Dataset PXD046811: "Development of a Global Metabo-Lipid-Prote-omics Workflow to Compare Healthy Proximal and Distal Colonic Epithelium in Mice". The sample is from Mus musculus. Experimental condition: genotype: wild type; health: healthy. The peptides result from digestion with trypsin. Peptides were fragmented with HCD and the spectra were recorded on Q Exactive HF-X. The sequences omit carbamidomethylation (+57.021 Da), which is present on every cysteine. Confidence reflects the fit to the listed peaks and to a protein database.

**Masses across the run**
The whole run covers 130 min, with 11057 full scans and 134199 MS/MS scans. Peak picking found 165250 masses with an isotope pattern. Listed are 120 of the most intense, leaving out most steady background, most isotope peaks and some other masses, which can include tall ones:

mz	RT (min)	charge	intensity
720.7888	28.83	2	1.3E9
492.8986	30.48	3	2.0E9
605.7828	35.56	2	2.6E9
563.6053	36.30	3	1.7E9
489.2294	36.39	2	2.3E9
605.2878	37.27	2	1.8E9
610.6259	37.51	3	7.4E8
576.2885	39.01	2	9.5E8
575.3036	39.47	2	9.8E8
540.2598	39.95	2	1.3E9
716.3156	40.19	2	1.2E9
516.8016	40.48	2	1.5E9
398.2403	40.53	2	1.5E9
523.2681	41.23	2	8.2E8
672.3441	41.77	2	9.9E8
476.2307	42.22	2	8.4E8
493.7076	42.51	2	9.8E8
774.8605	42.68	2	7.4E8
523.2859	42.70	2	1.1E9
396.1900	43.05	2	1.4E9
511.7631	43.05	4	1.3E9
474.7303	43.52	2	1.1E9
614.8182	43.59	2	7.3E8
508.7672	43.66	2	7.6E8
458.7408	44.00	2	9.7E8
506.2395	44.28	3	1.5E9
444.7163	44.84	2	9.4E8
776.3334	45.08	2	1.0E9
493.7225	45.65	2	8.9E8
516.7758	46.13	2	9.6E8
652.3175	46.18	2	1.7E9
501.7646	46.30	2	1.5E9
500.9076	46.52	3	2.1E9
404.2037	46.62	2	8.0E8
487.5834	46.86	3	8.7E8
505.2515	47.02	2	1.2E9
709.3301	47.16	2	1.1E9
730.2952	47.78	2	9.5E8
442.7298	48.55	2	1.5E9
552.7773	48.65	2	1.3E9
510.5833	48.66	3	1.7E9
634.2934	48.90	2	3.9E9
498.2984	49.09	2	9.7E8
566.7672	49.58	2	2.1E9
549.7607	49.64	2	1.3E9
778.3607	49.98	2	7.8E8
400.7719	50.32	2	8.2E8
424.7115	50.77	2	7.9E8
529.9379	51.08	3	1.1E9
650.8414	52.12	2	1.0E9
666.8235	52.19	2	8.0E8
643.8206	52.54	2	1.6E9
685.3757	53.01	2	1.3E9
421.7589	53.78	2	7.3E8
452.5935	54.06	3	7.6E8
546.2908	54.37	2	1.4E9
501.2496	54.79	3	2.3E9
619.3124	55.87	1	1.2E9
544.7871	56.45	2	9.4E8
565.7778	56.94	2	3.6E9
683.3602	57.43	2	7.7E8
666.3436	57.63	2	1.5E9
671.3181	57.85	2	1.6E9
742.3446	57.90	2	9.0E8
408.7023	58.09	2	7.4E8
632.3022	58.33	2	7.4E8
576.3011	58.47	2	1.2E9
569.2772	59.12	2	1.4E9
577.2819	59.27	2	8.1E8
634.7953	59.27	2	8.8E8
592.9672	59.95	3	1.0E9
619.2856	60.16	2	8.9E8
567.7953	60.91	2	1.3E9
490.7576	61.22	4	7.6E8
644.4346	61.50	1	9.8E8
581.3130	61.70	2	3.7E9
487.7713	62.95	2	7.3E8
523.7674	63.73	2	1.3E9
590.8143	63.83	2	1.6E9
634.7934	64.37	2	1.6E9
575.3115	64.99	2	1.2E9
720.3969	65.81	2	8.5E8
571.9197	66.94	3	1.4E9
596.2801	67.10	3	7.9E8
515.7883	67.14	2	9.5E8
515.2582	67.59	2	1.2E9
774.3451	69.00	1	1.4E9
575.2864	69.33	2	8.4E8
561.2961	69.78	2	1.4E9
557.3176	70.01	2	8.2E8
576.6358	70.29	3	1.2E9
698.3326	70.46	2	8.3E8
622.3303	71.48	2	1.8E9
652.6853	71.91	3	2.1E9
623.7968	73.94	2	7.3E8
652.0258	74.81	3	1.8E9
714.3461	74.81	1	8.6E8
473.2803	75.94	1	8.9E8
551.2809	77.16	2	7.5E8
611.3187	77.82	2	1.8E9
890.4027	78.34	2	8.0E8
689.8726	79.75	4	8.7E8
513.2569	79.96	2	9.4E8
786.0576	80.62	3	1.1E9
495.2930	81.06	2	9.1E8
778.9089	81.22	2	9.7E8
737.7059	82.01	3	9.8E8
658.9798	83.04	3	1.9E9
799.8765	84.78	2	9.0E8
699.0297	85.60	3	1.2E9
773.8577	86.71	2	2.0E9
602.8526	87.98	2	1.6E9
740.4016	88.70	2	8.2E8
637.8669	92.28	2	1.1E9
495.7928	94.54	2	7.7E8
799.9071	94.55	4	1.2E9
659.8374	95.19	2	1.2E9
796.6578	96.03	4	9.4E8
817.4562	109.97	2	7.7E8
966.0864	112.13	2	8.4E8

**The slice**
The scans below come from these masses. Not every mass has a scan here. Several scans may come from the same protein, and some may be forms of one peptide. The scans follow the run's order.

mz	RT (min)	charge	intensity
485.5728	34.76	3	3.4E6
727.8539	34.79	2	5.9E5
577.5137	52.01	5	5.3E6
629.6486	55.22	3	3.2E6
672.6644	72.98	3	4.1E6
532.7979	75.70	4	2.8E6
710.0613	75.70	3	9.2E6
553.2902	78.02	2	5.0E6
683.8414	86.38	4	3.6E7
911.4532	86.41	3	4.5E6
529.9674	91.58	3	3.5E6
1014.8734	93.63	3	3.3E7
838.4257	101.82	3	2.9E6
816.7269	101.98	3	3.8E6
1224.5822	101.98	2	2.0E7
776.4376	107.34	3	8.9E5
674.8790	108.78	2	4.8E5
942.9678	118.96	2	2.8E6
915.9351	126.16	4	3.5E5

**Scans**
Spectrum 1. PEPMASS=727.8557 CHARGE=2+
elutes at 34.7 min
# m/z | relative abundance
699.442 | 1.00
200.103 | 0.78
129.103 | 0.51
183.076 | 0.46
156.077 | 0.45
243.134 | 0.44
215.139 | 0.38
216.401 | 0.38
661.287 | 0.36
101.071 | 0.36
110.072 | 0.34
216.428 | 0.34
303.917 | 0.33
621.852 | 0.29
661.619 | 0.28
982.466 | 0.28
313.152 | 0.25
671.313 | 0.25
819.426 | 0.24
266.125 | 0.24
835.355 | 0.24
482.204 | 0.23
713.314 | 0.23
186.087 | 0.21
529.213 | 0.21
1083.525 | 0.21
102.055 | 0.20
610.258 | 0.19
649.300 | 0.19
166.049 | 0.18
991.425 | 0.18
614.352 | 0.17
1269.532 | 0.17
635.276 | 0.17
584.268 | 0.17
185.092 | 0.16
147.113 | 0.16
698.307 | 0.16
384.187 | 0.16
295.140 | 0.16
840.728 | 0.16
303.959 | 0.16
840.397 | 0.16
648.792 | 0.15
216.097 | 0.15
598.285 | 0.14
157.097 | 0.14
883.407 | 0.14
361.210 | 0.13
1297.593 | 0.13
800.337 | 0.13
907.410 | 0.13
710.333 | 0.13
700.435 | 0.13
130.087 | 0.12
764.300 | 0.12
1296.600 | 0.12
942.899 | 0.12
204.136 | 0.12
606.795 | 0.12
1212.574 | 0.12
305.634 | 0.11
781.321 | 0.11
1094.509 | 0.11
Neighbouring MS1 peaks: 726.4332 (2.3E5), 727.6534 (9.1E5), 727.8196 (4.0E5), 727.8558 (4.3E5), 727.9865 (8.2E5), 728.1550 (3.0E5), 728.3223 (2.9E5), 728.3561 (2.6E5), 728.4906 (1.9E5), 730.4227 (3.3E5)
Fragment annotation: y1 at 147.113, y3 at 361.210, y7 at 819.426, y8 at 982.466, y9 at 1083.525, y10 at 1212.574, y10²⁺ at 606.795, y11²⁺ at 671.313, b2 at 243.134, b9 at 1094.509, y1-H2O at 129.103, y1-NH3 at 130.087, y10-NH3²⁺ at 598.285, a2 at 215.139, imm E at 102.055
Possible peptides: {"LEETYTNKDVDK": "99%"}
Protein: Hydroxymethylglutaryl-CoA synthase, mitochondrial (Hmgcs2, P54869)

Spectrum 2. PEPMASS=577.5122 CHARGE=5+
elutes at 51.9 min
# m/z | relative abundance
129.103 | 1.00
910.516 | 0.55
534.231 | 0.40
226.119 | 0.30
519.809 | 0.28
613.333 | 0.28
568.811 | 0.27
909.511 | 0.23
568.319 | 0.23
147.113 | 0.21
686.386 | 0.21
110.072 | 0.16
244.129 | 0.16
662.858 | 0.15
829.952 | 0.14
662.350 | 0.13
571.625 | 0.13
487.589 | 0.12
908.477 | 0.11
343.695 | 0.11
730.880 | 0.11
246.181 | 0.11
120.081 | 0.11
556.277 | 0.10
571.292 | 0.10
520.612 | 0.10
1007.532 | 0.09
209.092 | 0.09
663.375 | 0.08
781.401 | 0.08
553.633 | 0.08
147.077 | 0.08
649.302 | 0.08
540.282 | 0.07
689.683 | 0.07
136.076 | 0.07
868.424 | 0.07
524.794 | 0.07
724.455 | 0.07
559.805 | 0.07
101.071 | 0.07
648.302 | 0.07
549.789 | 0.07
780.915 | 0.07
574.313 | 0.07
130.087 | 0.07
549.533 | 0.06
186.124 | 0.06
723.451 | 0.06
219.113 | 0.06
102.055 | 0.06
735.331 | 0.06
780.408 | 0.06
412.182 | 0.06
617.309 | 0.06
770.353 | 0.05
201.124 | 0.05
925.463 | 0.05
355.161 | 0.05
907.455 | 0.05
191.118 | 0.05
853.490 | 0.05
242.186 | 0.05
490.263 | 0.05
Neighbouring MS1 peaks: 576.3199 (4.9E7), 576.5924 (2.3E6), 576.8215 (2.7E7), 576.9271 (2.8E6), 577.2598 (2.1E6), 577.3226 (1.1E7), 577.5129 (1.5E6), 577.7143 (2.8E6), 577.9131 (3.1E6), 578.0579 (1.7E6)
Fragment annotation: y1 at 147.113, y4 at 490.263, y6 at 686.386, y6²⁺ at 343.695, y12²⁺ at 662.858, b6 at 613.333, b10²⁺ at 524.794, b12²⁺ at 662.350, b13²⁺ at 730.880, b13³⁺ at 487.589, b14²⁺ at 780.408, b14³⁺ at 520.612, b15²⁺ at 829.952, b15³⁺ at 553.633, y1-H2O at 129.103, y1-NH3 at 130.087, y8-H2O at 853.490, int PQE at 355.161, int PQEG at 412.182, int PQEGK at 540.282, imm Q at 101.071, imm E at 102.055, imm H at 110.072, imm F at 120.081, b14²⁺ M+1 at 780.915
Possible peptides: {"RATVQGAQHVFQHVVPQEGKPVTNQK": "90%"}
Protein: Bleomycin hydrolase (Blmh, Q8R016)

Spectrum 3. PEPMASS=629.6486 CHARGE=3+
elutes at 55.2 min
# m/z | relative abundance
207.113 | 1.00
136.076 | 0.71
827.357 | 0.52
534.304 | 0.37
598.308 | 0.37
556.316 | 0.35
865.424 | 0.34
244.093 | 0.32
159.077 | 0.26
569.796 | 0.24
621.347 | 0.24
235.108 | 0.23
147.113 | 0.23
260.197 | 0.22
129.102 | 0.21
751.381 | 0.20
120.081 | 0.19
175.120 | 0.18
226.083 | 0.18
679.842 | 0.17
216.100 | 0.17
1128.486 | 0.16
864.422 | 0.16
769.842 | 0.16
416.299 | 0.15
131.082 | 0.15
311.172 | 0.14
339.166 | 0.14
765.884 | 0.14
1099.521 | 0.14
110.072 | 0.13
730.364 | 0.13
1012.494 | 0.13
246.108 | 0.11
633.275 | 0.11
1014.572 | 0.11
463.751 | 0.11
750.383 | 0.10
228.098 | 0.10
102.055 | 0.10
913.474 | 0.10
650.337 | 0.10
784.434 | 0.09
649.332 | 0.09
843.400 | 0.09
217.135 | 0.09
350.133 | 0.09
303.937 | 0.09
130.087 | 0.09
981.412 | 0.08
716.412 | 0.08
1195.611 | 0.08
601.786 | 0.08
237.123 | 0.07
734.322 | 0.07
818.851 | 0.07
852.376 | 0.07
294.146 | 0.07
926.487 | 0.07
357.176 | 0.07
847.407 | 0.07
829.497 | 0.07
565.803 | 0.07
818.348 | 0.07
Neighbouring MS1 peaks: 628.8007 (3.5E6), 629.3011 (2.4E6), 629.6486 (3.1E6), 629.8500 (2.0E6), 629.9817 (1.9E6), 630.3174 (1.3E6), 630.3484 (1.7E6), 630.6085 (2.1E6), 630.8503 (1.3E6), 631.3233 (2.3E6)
Fragment annotation: y1 at 147.113, y2 at 260.197, y7 at 784.434, y8 at 913.474, y10²⁺ at 569.796, y11 at 1195.611, y11²⁺ at 598.308, y12²⁺ at 679.842, y13²⁺ at 730.364, y14²⁺ at 765.884, b2 at 244.093, b3 at 357.176, y1-H2O at 129.102, y1-NH3 at 130.087, b2-H2O at 226.083, b3-H2O at 339.166, a1 at 102.055, a2 at 216.100, imm H at 110.072, imm Y at 136.076
Possible peptides: {"ENIATYGPQESSHVNLK": "99%"}
Protein: Hephaestin (Heph, Q9Z0Z4)
Probably co-isolated: FPGQLNADLRK/2 at m/z 629.85, with y3 at 416.299, y7 at 829.497, b8 at 843.400, y9 at 1014.572

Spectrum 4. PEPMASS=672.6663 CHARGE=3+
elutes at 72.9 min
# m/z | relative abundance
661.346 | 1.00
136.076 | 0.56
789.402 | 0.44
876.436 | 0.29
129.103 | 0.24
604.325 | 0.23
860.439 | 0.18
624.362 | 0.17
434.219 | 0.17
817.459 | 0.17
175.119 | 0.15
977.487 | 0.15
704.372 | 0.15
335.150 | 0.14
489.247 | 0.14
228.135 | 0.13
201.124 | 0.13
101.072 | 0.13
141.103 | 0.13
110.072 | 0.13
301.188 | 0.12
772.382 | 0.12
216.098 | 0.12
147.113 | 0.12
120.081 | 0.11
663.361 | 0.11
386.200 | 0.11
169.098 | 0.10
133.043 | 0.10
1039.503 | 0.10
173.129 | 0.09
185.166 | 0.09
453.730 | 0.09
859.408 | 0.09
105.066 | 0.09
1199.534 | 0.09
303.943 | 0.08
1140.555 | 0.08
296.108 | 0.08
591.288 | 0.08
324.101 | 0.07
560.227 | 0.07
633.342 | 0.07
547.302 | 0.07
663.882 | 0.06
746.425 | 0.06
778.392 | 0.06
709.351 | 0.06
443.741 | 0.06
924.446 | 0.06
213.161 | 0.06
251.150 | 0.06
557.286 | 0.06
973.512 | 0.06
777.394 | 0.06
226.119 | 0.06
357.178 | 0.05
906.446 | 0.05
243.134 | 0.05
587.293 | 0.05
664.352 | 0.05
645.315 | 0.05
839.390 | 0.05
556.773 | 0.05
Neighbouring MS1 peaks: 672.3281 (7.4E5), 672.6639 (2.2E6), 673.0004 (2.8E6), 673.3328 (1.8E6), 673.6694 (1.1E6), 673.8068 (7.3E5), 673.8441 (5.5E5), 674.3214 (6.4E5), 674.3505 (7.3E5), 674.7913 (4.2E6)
Fragment annotation: y1 at 175.119, y2 at 335.150, y3 at 434.219, y4 at 547.302, y5 at 604.325, y6 at 661.346, y7 at 789.402, y8 at 876.436, y9 at 1039.503, y10 at 1199.534, y16²⁺ at 924.446, b2 at 169.098, b6 at 591.288, b7 at 704.372, b8 at 817.459, b9 at 977.487, b9²⁺ at 489.247, b10 at 1140.555, y5-NH3 at 587.293, y7-NH3 at 772.382, y8-NH3 at 859.408, a2 at 141.103, int LV-CO at 185.166, int LV at 213.161, int SQ at 216.098, int GGL at 228.135, int HL at 251.150, int CY-CO at 296.108, int CY at 324.101, imm Q at 101.072, imm H at 110.072, imm C(cam) at 133.043, imm Y at 136.076
Possible peptides: {"APEGVHLICYSQGGLVCR": "99%"}
Protein: Lysosomal thioesterase PPT2 (Ppt2, O35448)

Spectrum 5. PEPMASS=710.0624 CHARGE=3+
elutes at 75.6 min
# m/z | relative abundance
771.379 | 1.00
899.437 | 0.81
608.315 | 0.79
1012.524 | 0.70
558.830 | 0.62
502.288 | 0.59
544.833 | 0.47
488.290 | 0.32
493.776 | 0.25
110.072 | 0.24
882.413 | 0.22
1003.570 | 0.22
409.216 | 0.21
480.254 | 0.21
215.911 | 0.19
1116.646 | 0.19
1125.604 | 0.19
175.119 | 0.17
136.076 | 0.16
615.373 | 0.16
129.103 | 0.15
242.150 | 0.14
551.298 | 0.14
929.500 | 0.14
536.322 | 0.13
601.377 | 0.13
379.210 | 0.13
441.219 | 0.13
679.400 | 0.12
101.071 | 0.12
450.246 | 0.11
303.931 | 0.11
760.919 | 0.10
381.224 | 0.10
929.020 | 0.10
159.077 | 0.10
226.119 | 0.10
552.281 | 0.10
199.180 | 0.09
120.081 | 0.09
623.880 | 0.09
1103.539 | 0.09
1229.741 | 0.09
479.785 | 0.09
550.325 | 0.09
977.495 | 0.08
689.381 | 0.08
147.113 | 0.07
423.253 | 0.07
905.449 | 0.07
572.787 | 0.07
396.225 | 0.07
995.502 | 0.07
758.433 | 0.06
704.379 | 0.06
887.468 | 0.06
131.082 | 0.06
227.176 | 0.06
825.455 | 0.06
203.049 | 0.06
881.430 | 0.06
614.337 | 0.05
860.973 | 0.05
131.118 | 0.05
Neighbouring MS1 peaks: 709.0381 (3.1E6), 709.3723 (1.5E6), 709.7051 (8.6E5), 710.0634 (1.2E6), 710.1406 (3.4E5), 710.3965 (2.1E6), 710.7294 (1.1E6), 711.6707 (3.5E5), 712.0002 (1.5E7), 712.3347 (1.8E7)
Fragment annotation: y1 at 175.119, y3 at 379.210, y4 at 450.246, y5 at 551.298, y6 at 608.315, y7 at 771.379, y8 at 899.437, y9 at 1012.524, y10 at 1125.604, y17²⁺ at 929.020, b2 at 159.077, b4 at 409.216, b5 at 480.254, b10 at 1003.570, b10²⁺ at 502.288, b11 at 1116.646, b11²⁺ at 558.830, b12 at 1229.741, b12²⁺ at 615.373, b13²⁺ at 679.400, y8-H2O at 881.430, y8-NH3 at 882.413, y8-H2O²⁺ at 441.219, y9-NH3 at 995.502, b10-NH3²⁺ at 493.776, b11-NH3²⁺ at 550.325, a2 at 131.082, a4 at 381.224, prec-NH3³⁺ at 704.379, int LI-CO at 199.180, int PQ at 226.119, int LI at 227.176, int LQ at 242.150, int PQGL at 396.225, imm Q at 101.071, imm H at 110.072, imm F at 120.081, imm Y at 136.076
Possible peptides: {"SALHAKPQGLILQYGTAGFR": "99%"}
Protein: Phosphoacetylglucosamine mutase (Pgm3, Q9CYR6)

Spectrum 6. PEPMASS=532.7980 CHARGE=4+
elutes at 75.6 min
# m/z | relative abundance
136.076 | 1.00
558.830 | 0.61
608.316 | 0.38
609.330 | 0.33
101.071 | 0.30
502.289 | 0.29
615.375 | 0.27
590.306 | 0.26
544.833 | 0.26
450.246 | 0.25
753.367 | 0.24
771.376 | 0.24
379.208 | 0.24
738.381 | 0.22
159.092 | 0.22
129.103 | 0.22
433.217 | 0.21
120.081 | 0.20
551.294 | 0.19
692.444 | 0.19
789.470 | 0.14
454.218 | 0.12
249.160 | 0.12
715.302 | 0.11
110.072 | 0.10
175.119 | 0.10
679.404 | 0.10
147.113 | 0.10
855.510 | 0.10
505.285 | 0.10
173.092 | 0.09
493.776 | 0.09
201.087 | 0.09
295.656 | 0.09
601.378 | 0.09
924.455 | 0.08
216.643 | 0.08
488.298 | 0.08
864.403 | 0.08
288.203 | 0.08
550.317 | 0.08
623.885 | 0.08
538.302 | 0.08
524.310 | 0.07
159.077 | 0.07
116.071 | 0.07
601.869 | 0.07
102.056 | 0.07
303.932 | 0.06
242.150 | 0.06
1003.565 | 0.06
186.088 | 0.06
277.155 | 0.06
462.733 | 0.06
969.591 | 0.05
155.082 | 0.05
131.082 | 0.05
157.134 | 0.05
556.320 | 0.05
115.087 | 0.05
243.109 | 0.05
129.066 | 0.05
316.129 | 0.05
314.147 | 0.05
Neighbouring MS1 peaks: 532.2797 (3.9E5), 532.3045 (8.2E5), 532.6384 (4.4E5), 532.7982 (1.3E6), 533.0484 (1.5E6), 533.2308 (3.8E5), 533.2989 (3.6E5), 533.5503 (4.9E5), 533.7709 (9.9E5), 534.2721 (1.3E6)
The same neutral mass as scan 5, in a different charge state and at about the same time. Recurring here: that scan's b12²⁺, b13²⁺, y1, y3, y4, y5, y6 and y7.
Fragment annotation: y1 at 175.119, y3 at 379.208, y4 at 450.246, y5 at 551.294, y6 at 608.316, y7 at 771.376, b2 at 159.077, b10 at 1003.565, b10²⁺ at 502.289, b11²⁺ at 558.830, b12²⁺ at 615.375, b13²⁺ at 679.404, y4-NH3 at 433.217, y6-H2O at 590.306, y6-H2O²⁺ at 295.656, y7-H2O at 753.367, b10-NH3²⁺ at 493.776, a2 at 131.082, int AG at 129.066, int TA-H2O at 155.082, int TA at 173.092, int QG at 186.088, int LQ at 242.150, imm Q at 101.071, imm H at 110.072, imm F at 120.081, imm Y at 136.076
Possible peptides: {"SALHAKPQGLILQYGTAGFR": "99%"}
Protein: Phosphoacetylglucosamine mutase (Pgm3, Q9CYR6)

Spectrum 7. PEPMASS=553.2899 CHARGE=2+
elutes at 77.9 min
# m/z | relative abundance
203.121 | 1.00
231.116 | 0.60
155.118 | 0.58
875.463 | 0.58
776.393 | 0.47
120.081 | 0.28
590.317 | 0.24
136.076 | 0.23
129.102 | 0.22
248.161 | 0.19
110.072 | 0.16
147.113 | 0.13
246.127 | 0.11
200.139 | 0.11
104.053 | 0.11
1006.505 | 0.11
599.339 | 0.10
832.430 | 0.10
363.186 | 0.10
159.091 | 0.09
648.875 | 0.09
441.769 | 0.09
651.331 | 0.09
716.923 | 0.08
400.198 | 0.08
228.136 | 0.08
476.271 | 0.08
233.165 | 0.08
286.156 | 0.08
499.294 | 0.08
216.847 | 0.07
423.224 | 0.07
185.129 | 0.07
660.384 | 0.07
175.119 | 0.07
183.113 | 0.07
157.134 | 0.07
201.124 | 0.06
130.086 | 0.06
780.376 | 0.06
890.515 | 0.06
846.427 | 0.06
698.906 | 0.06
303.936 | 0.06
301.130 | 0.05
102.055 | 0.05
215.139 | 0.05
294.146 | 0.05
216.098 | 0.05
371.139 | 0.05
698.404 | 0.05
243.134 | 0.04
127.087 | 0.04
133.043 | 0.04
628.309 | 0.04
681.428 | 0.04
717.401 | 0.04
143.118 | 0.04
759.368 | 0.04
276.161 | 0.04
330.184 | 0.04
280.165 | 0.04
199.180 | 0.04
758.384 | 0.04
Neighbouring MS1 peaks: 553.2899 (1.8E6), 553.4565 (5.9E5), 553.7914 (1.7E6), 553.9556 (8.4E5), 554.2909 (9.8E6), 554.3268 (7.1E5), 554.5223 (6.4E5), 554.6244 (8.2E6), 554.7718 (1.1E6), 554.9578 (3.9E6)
Fragment annotation: y1 at 147.113, y2 at 248.161, y3 at 363.186, y4 at 476.271, y5 at 590.317, y6 at 776.393, y7 at 875.463, y8 at 1006.505, b2 at 231.116, b3 at 330.184, y1-H2O at 129.102, y1-NH3 at 130.086, y6-H2O at 758.384, y6-NH3 at 759.368, a2 at 203.121, int NL-CO at 200.139, int NL at 228.136, int VW at 286.156, int WN at 301.130, int VWN at 400.198, imm M at 104.053, imm W at 159.091
Possible peptides: {"VMVWNLDTK": "99%"}
Protein: Coronin-2A (Coro2a, Q8C0P5)

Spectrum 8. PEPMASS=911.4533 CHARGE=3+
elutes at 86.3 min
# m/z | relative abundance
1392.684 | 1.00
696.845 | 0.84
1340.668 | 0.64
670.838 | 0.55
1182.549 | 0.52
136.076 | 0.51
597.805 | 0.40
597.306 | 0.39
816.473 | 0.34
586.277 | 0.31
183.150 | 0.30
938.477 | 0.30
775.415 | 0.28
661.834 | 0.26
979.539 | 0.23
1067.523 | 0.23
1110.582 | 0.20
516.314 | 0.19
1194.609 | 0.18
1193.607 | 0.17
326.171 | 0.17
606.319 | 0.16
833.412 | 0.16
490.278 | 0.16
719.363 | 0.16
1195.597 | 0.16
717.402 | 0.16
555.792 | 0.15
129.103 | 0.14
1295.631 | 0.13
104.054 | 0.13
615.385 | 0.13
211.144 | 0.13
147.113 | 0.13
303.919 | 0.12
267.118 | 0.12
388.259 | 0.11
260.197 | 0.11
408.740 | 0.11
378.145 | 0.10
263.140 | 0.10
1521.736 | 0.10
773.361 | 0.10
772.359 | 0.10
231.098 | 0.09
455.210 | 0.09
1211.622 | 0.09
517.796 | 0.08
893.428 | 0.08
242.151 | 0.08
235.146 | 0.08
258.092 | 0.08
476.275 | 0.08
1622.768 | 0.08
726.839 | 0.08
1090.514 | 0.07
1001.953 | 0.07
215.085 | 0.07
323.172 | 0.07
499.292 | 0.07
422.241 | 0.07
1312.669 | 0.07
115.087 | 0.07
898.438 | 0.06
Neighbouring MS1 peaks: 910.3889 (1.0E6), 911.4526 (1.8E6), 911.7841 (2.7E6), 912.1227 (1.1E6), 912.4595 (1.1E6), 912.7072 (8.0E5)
Fragment annotation: y1 at 147.113, y2 at 260.197, y3 at 388.259, y4 at 516.314, y5 at 615.385, y6 at 775.415, y7 at 938.477, y8 at 1067.523, y9 at 1182.549, y10 at 1295.631, y11 at 1392.684, y11²⁺ at 696.845, y12 at 1521.736, y13 at 1622.768, b6 at 717.402, b7 at 816.473, b7²⁺ at 408.740, b8 at 979.539, b8²⁺ at 490.278, b9 at 1110.582, b9²⁺ at 555.792, b10 at 1211.622, b10²⁺ at 606.319, b11 at 1340.668, b11²⁺ at 670.838, b12²⁺ at 719.363, b14²⁺ at 833.412, y1-H2O at 129.103, y4-NH3 at 499.292, b10-H2O at 1193.607, b10-NH3 at 1194.609, b10-H2O²⁺ at 597.306, b10-NH3²⁺ at 597.805, b11-H2O²⁺ at 661.834, a11 at 1312.669, int PI-CO at 183.150, int PI at 211.144, int TE at 231.098, int VY-CO at 235.146, int QL at 242.151, int VY at 263.140, int PID at 326.171, imm M at 104.054, imm Y at 136.076
Possible peptides: {"KRGFEVVYMTEPIDEYCVQQLK": "99%"}
Protein: Heat shock protein HSP 90-beta (Hsp90ab1, P11499)

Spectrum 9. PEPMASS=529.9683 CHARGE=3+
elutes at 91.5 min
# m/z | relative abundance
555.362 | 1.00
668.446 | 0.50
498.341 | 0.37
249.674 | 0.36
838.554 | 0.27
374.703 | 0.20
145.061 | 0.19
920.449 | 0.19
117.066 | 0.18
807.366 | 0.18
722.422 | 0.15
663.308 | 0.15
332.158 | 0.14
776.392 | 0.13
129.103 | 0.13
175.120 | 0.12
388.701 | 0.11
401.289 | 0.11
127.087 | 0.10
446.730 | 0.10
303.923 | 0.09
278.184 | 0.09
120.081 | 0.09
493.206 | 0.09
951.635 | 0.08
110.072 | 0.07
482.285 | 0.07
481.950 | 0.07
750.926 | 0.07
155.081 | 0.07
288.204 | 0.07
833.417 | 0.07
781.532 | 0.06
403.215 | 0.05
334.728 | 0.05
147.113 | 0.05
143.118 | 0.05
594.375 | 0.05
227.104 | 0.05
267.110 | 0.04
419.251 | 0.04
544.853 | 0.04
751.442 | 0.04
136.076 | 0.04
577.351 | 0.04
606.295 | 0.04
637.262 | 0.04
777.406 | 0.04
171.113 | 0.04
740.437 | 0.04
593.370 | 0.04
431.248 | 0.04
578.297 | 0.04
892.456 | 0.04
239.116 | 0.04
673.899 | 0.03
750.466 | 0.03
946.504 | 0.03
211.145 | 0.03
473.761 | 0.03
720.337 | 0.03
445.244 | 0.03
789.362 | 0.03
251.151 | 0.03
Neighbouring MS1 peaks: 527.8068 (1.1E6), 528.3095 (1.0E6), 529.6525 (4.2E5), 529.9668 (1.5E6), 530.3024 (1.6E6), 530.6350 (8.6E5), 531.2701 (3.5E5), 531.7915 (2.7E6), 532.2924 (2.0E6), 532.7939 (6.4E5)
Fragment annotation: y1 at 175.120, y2 at 288.204, y3 at 401.289, y4 at 498.341, y4²⁺ at 249.674, y5 at 555.362, y5²⁺ at 278.184, y6 at 668.446, y6²⁺ at 334.728, y7 at 781.532, y8 at 838.554, y9 at 951.635, y10²⁺ at 544.853, y12²⁺ at 673.899, y13²⁺ at 722.422, y13³⁺ at 481.950, y14²⁺ at 750.926, b2 at 145.061, b6 at 637.262, b8 at 807.366, b9 at 920.449, b8-H2O at 789.362, a2 at 117.066, a9 at 892.456, int GP-CO at 127.087, int LG-CO at 143.118, int GP at 155.081, int LG at 171.113, int PL at 211.145, int PE at 227.104, int EH-CO at 239.116, int HL at 251.151, int EH at 267.110, int PEEH at 493.206, int PEEHL at 606.295, int PEEHLG at 663.308, imm H at 110.072, y13³⁺ M+1 at 482.285
Possible peptides: {"SGPEEHLGILGPLIR": "99%"}
Protein: Hephaestin (Heph, Q9Z0Z4)

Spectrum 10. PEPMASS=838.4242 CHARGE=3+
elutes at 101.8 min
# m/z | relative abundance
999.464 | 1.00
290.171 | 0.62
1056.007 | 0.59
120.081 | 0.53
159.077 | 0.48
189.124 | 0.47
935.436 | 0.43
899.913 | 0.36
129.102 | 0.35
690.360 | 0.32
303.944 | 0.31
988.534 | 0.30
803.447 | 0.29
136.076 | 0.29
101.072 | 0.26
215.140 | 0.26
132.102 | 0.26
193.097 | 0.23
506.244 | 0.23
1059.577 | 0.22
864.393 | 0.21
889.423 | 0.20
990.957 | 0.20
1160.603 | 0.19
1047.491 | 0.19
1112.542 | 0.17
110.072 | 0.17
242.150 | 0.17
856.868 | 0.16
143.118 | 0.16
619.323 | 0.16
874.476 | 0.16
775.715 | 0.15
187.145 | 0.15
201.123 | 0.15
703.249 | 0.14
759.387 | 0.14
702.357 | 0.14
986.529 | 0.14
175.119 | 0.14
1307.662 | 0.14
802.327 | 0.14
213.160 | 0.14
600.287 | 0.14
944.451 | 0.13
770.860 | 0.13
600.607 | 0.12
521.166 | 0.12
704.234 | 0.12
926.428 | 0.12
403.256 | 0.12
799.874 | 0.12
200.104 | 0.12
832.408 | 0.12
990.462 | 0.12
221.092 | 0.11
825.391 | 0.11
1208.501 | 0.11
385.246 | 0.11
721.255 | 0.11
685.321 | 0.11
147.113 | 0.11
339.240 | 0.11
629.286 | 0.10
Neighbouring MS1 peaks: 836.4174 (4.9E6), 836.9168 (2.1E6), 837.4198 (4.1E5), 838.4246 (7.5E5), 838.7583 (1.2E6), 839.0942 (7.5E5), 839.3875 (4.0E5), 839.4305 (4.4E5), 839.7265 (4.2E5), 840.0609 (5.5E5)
Fragment annotation: y1 at 132.102, y2 at 189.124, y3 at 290.171, y4 at 403.256, b2 at 221.092, b12²⁺ at 685.321, b14²⁺ at 799.874, b15²⁺ at 864.393, b16²⁺ at 899.913, b17²⁺ at 935.436, b18²⁺ at 999.464, b19²⁺ at 1056.007, b20²⁺ at 1112.542, y4-H2O at 385.246, b17-H2O²⁺ at 926.428, b18-H2O²⁺ at 990.462, b18-NH3²⁺ at 990.957, b19-NH3²⁺ at 1047.491, a2 at 193.097, prec-H2O³⁺ at 832.408, int TG at 159.077, int LT-CO at 187.145, int AQ at 200.104, int LT at 215.140, int QI at 242.150, imm Q at 101.072, imm H at 110.072, imm Y at 136.076
Possible peptides: {"GYPAHTEEDKQIQTEAAQLLTGL": "99%"}
Protein: Regulator of microtubule dynamics protein 1 (Rmdn1, Q9DCV4)

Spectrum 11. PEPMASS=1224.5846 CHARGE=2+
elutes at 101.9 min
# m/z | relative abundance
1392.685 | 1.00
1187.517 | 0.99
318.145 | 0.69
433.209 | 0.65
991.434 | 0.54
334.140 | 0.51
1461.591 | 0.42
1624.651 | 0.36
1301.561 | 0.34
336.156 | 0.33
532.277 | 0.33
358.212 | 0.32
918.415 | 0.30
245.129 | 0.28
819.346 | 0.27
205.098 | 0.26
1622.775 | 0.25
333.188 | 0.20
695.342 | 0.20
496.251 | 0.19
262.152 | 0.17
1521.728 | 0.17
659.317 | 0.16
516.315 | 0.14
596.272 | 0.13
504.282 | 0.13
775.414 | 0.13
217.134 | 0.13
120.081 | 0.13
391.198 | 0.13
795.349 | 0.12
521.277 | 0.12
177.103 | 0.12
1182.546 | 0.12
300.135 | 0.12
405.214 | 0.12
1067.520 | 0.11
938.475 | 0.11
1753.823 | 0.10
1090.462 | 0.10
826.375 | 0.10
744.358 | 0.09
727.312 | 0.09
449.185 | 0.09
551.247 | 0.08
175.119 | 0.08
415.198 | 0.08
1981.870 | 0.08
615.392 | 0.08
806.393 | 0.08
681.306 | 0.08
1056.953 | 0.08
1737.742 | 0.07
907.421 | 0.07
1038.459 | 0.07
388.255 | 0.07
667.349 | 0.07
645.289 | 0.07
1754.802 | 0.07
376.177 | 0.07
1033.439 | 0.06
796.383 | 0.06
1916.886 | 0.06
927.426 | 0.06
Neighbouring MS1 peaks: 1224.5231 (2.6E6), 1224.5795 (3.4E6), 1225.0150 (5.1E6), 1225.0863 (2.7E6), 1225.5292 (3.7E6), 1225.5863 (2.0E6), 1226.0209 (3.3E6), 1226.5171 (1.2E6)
Against scan 8, the neutral mass is about 284.18 Da lighter. Recurring here: that scan's y4, y6, y7, y8, y9, y11, y12 and y13. Shifted by that mass: that scan's b6 to 433.209 (b4 here), b7 to 532.277 (b5 here), b8 to 695.342 (b6 here), b10 to 927.426 (b8 here).
Fragment annotation: y3 at 388.255, y4 at 516.315, y6 at 775.414, y7 at 938.475, y8 at 1067.520, y9 at 1182.546, y11 at 1392.685, y12 at 1521.728, y13 at 1622.775, y14 at 1753.823, y15 at 1916.886, b2 at 205.098, b3 at 334.140, b4 at 433.209, b5 at 532.277, b6 at 695.342, b7 at 826.375, b8 at 927.426, b4-H2O at 415.198, b9-H2O at 1038.459, a2 at 177.103, a4 at 405.214, a5 at 504.282, a6 at 667.349, imm F at 120.081
Possible peptides: {"GFEVVYMTEPIDEYCVQQLK": "99%"}
Protein: Heat shock protein HSP 90-beta (Hsp90ab1, P11499)
Probably co-isolated: FSTMPFLYCNPGDVCYYASR/2 at m/z 1224.52, with y1 at 175.119, y2 at 262.152, y3 at 333.188, b3 at 336.156, y4 at 496.251, y5 at 659.317, y6 at 819.346, y7 at 918.415, y8 at 1033.439, y9 at 1090.462, y10 at 1187.517, y11 at 1301.561, y12 at 1461.591, y13 at 1624.651, y14 at 1737.742, y16 at 1981.870

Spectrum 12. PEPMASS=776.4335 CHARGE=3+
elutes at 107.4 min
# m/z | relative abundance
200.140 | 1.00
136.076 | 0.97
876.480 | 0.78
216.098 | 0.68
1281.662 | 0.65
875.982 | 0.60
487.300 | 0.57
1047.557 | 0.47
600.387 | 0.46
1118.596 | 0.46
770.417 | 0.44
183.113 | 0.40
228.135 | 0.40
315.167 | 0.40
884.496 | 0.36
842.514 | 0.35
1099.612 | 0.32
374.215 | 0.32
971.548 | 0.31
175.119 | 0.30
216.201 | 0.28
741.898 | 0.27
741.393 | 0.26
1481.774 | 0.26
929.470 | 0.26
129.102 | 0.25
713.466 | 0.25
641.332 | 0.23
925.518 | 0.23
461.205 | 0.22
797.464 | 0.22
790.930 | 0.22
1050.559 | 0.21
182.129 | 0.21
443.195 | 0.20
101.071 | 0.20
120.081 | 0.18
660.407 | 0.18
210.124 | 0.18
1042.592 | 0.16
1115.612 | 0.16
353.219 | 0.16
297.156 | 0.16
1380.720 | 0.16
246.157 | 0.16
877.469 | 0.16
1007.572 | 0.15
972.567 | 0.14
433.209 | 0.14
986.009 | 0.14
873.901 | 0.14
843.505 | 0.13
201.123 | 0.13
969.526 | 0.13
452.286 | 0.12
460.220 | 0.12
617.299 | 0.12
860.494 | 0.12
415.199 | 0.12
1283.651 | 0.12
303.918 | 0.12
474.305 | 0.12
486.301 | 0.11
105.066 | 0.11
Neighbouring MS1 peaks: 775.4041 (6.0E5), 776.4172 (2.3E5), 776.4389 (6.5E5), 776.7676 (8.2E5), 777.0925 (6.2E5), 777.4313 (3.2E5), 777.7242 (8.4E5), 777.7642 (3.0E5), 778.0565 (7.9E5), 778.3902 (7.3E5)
Fragment annotation: y1 at 175.119, y2 at 246.157, y3 at 374.215, y4 at 487.300, y5 at 600.387, y6 at 713.466, y7 at 842.514, y8 at 971.548, y9 at 1042.592, y10 at 1099.612, b2 at 216.098, b3 at 315.167, b10 at 1115.612, b3-H2O at 297.156, imm Q at 101.071, imm F at 120.081
Possible peptides: {"SQVFSKPILDLGAEELILQAR": "90%"}
Protein: Armadillo repeat-containing protein 6 (Armc6, Q8BNU0)
Probably co-isolated: QVSYVGLVTVYAYSHSVSLVR/3 at m/z 776.42, with b2 at 228.135, y4 at 474.305, y6 at 660.407, y7 at 797.464, y8 at 884.496, y9 at 1047.557, y10 at 1118.596, y11 at 1281.662, y13 at 1481.774

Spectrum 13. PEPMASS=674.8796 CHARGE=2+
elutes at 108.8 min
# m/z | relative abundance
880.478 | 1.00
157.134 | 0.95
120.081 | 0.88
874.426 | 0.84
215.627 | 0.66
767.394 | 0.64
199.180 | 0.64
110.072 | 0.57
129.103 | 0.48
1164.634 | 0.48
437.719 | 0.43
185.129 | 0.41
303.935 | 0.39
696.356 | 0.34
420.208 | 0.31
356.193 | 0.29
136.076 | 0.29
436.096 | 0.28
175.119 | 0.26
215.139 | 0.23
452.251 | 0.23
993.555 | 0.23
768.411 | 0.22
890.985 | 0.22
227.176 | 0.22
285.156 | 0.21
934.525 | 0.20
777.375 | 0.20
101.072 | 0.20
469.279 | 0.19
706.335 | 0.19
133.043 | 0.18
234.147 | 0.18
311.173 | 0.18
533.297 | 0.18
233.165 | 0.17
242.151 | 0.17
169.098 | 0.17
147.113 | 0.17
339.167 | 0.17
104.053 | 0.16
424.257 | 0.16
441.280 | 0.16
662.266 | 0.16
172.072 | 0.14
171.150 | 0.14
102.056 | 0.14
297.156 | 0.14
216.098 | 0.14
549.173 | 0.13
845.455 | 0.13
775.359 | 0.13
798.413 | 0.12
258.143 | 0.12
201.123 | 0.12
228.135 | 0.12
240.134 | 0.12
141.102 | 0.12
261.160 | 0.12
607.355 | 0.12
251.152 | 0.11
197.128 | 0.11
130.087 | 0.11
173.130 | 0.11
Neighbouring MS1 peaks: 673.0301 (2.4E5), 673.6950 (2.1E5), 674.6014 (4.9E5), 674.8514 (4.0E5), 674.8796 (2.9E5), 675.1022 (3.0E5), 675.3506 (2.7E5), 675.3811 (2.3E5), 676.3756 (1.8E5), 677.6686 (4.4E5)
Fragment annotation: y1 at 147.113, y4 at 420.208, y5 at 533.297, y6 at 696.356, y7 at 767.394, y8 at 880.478, y9 at 993.555, y11 at 1164.634, b2 at 185.129, b3 at 242.151, b4 at 356.193, b5 at 469.279, y1-H2O at 129.103, y1-NH3 at 130.087, y2-NH3 at 201.123, b4-NH3 at 339.167, b5-NH3 at 452.251, a2 at 157.134, a5 at 441.280, int LGN at 285.156, imm Y at 136.076
Possible peptides: {"ALGNILAYLSDAK": "99%"}
Protein: Paladin (Pald1, P70261)
Probably co-isolated: LICCDILDVLDKHLIPAANTGESK/4 at m/z 674.60, with b2 at 227.176, y2 at 234.147, b5 at 662.266, y7 at 706.335, y8 at 777.375, y9 at 874.426

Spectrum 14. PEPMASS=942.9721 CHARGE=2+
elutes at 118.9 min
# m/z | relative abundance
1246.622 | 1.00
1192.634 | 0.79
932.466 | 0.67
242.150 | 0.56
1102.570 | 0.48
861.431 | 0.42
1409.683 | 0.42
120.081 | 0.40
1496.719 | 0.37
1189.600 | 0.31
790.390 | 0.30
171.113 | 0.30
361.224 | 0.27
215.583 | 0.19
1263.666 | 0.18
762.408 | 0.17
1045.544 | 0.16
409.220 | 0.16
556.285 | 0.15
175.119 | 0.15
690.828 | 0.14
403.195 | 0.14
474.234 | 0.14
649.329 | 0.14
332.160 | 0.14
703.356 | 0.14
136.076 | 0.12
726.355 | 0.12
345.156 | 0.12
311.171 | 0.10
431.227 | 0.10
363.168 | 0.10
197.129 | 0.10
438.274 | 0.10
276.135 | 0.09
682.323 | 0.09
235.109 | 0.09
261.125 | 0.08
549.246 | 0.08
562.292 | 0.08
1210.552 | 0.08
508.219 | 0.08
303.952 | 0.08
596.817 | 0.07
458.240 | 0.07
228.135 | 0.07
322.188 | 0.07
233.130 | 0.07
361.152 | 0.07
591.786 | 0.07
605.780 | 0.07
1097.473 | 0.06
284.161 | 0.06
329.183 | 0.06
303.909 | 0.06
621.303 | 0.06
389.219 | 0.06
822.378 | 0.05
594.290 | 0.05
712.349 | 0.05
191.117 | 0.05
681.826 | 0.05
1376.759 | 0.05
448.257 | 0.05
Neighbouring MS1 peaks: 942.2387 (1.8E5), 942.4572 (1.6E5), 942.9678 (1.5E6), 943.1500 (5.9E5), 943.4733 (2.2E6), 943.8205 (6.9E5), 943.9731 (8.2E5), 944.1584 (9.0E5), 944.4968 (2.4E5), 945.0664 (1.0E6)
Fragment annotation: y1 at 175.119, y2 at 322.188, y3 at 409.220, y4 at 556.285, y5 at 703.356, y6 at 790.390, y7 at 861.431, y8 at 932.466, y9 at 1045.544, y10 at 1102.570, y11 at 1189.600, y12 at 1246.622, y13 at 1409.683, y14 at 1496.719, b2 at 171.113, b3 at 242.150, b4 at 389.219, b5-H2O at 458.240, b6-H2O at 621.303, b9-H2O at 822.378, a4 at 361.224, int FS at 235.109, int GAF at 276.135, int SGLA at 329.183, int GAFS at 363.168, imm F at 120.081, imm Y at 136.076
Possible peptides: {"IGAFSYGSGLAASFFSFR": "99%"}
Protein: Hydroxymethylglutaryl-CoA synthase, mitochondrial (Hmgcs2, P54869)
Probably co-isolated: NLNPHSTMDSILGALAPYAVLSSSNVR/3 at m/z 943.15, with b2 at 228.135, y5 at 562.292, y6 at 649.329, y7 at 762.408, b10 at 1097.473, y11 at 1192.634, b11 at 1210.552, y12 at 1263.666, y13 at 1376.759

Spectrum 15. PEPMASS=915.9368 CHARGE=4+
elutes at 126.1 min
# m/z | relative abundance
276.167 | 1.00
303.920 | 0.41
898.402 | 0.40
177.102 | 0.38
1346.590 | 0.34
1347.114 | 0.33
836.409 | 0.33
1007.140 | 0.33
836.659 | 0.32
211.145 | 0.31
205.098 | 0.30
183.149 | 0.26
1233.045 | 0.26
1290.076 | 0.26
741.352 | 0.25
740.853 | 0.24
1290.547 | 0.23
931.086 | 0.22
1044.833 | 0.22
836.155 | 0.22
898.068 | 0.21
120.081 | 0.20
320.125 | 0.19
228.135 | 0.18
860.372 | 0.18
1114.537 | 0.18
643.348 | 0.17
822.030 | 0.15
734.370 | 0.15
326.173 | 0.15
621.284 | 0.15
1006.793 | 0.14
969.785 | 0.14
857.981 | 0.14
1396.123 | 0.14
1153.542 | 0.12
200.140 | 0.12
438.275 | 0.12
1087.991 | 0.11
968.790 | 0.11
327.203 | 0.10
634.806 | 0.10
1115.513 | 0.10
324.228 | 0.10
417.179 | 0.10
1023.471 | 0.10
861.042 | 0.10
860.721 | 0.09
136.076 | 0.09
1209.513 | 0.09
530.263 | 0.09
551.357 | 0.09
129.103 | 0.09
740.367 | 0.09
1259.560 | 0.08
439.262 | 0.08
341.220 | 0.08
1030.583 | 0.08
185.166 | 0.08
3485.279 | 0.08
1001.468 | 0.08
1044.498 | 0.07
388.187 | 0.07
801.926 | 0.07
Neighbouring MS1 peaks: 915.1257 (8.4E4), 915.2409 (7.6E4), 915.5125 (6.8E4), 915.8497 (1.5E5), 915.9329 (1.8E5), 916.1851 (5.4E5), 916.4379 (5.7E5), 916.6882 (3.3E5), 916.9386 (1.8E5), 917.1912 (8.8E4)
Fragment annotation: y2 at 276.167, y5 at 621.284, y6 at 734.370, y10²⁺ at 634.806, y12²⁺ at 740.853, y16²⁺ at 1023.471, y17²⁺ at 1087.991, y20³⁺ at 822.030, y21²⁺ at 1290.076, y21³⁺ at 860.372, y22²⁺ at 1346.590, y22³⁺ at 898.068, y23²⁺ at 1396.123, y23³⁺ at 931.086, y24³⁺ at 968.790, y25³⁺ at 1006.793, y26³⁺ at 1044.498, y28³⁺ at 1114.537, y28⁴⁺ at 836.155, b2 at 205.098, b3 at 320.125, b4 at 417.179, b5 at 530.263, b6 at 643.348, b7-NH3 at 740.367, a2 at 177.102, int PL-CO at 183.149, int LN-CO at 200.140, int PL at 211.145, int LN at 228.135, int PLL at 324.228, int DPL at 326.173, int NLV at 327.203, int LLN at 341.220, int PLLN at 438.275, int PLLNL at 551.357, imm F at 120.081, imm Y at 136.076, y12²⁺ M+1 at 741.352, y28⁴⁺ M+1 at 836.409, y28⁴⁺ M+2 at 836.659, y22³⁺ M+1 at 898.402, y26³⁺ M+1 at 1044.833
Possible peptides: {"GFDPLLNLVLDGTMEYMRDPDDQYKLTEDTR": "99%"}
Protein: U6 snRNA-associated Sm-like protein LSm7 (Lsm7, Q9CQQ8)

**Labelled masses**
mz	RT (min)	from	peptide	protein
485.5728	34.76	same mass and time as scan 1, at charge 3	LEETYTNKDVDK	Hmgcs2
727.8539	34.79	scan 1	LEETYTNKDVDK	Hmgcs2
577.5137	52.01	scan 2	RATVQGAQHVFQHVVPQEGKPVTNQK	Blmh
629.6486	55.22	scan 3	ENIATYGPQESSHVNLK	Heph
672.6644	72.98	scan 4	APEGVHLICYSQGGLVCR	Ppt2
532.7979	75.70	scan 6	SALHAKPQGLILQYGTAGFR	Pgm3
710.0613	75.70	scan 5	SALHAKPQGLILQYGTAGFR	Pgm3
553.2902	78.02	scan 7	VMVWNLDTK	Coro2a
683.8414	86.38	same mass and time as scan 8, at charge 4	KRGFEVVYMTEPIDEYCVQQLK	Hsp90ab1
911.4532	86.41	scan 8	KRGFEVVYMTEPIDEYCVQQLK	Hsp90ab1
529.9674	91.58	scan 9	SGPEEHLGILGPLIR	Heph
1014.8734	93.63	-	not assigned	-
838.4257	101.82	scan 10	GYPAHTEEDKQIQTEAAQLLTGL	Rmdn1
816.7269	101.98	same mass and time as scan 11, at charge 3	GFEVVYMTEPIDEYCVQQLK	Hsp90ab1
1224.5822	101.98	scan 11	GFEVVYMTEPIDEYCVQQLK	Hsp90ab1
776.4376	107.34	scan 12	SQVFSKPILDLGAEELILQAR	Armc6
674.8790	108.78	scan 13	ALGNILAYLSDAK	Pald1
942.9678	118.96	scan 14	IGAFSYGSGLAASFFSFR	Hmgcs2
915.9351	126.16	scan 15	GFDPLLNLVLDGTMEYMRDPDDQYKLTEDTR	Lsm7

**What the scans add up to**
- Scans 1 and 14: 2 peptides of Hydroxymethylglutaryl-CoA synthase, mitochondrial (Hmgcs2, P54869). These scans cover residues 343-354 and 407-424 of its 508 residues.
- Scans 3 and 9: 2 peptides of Hephaestin (Heph, Q9Z0Z4). These scans cover residues 800-814 and 937-953 of its 1157 residues.
- Scans 8 and 11: 2 peptides of Heat shock protein HSP 90-beta (Hsp90ab1, P11499). These scans cover residues 505-526 of its 724 residues.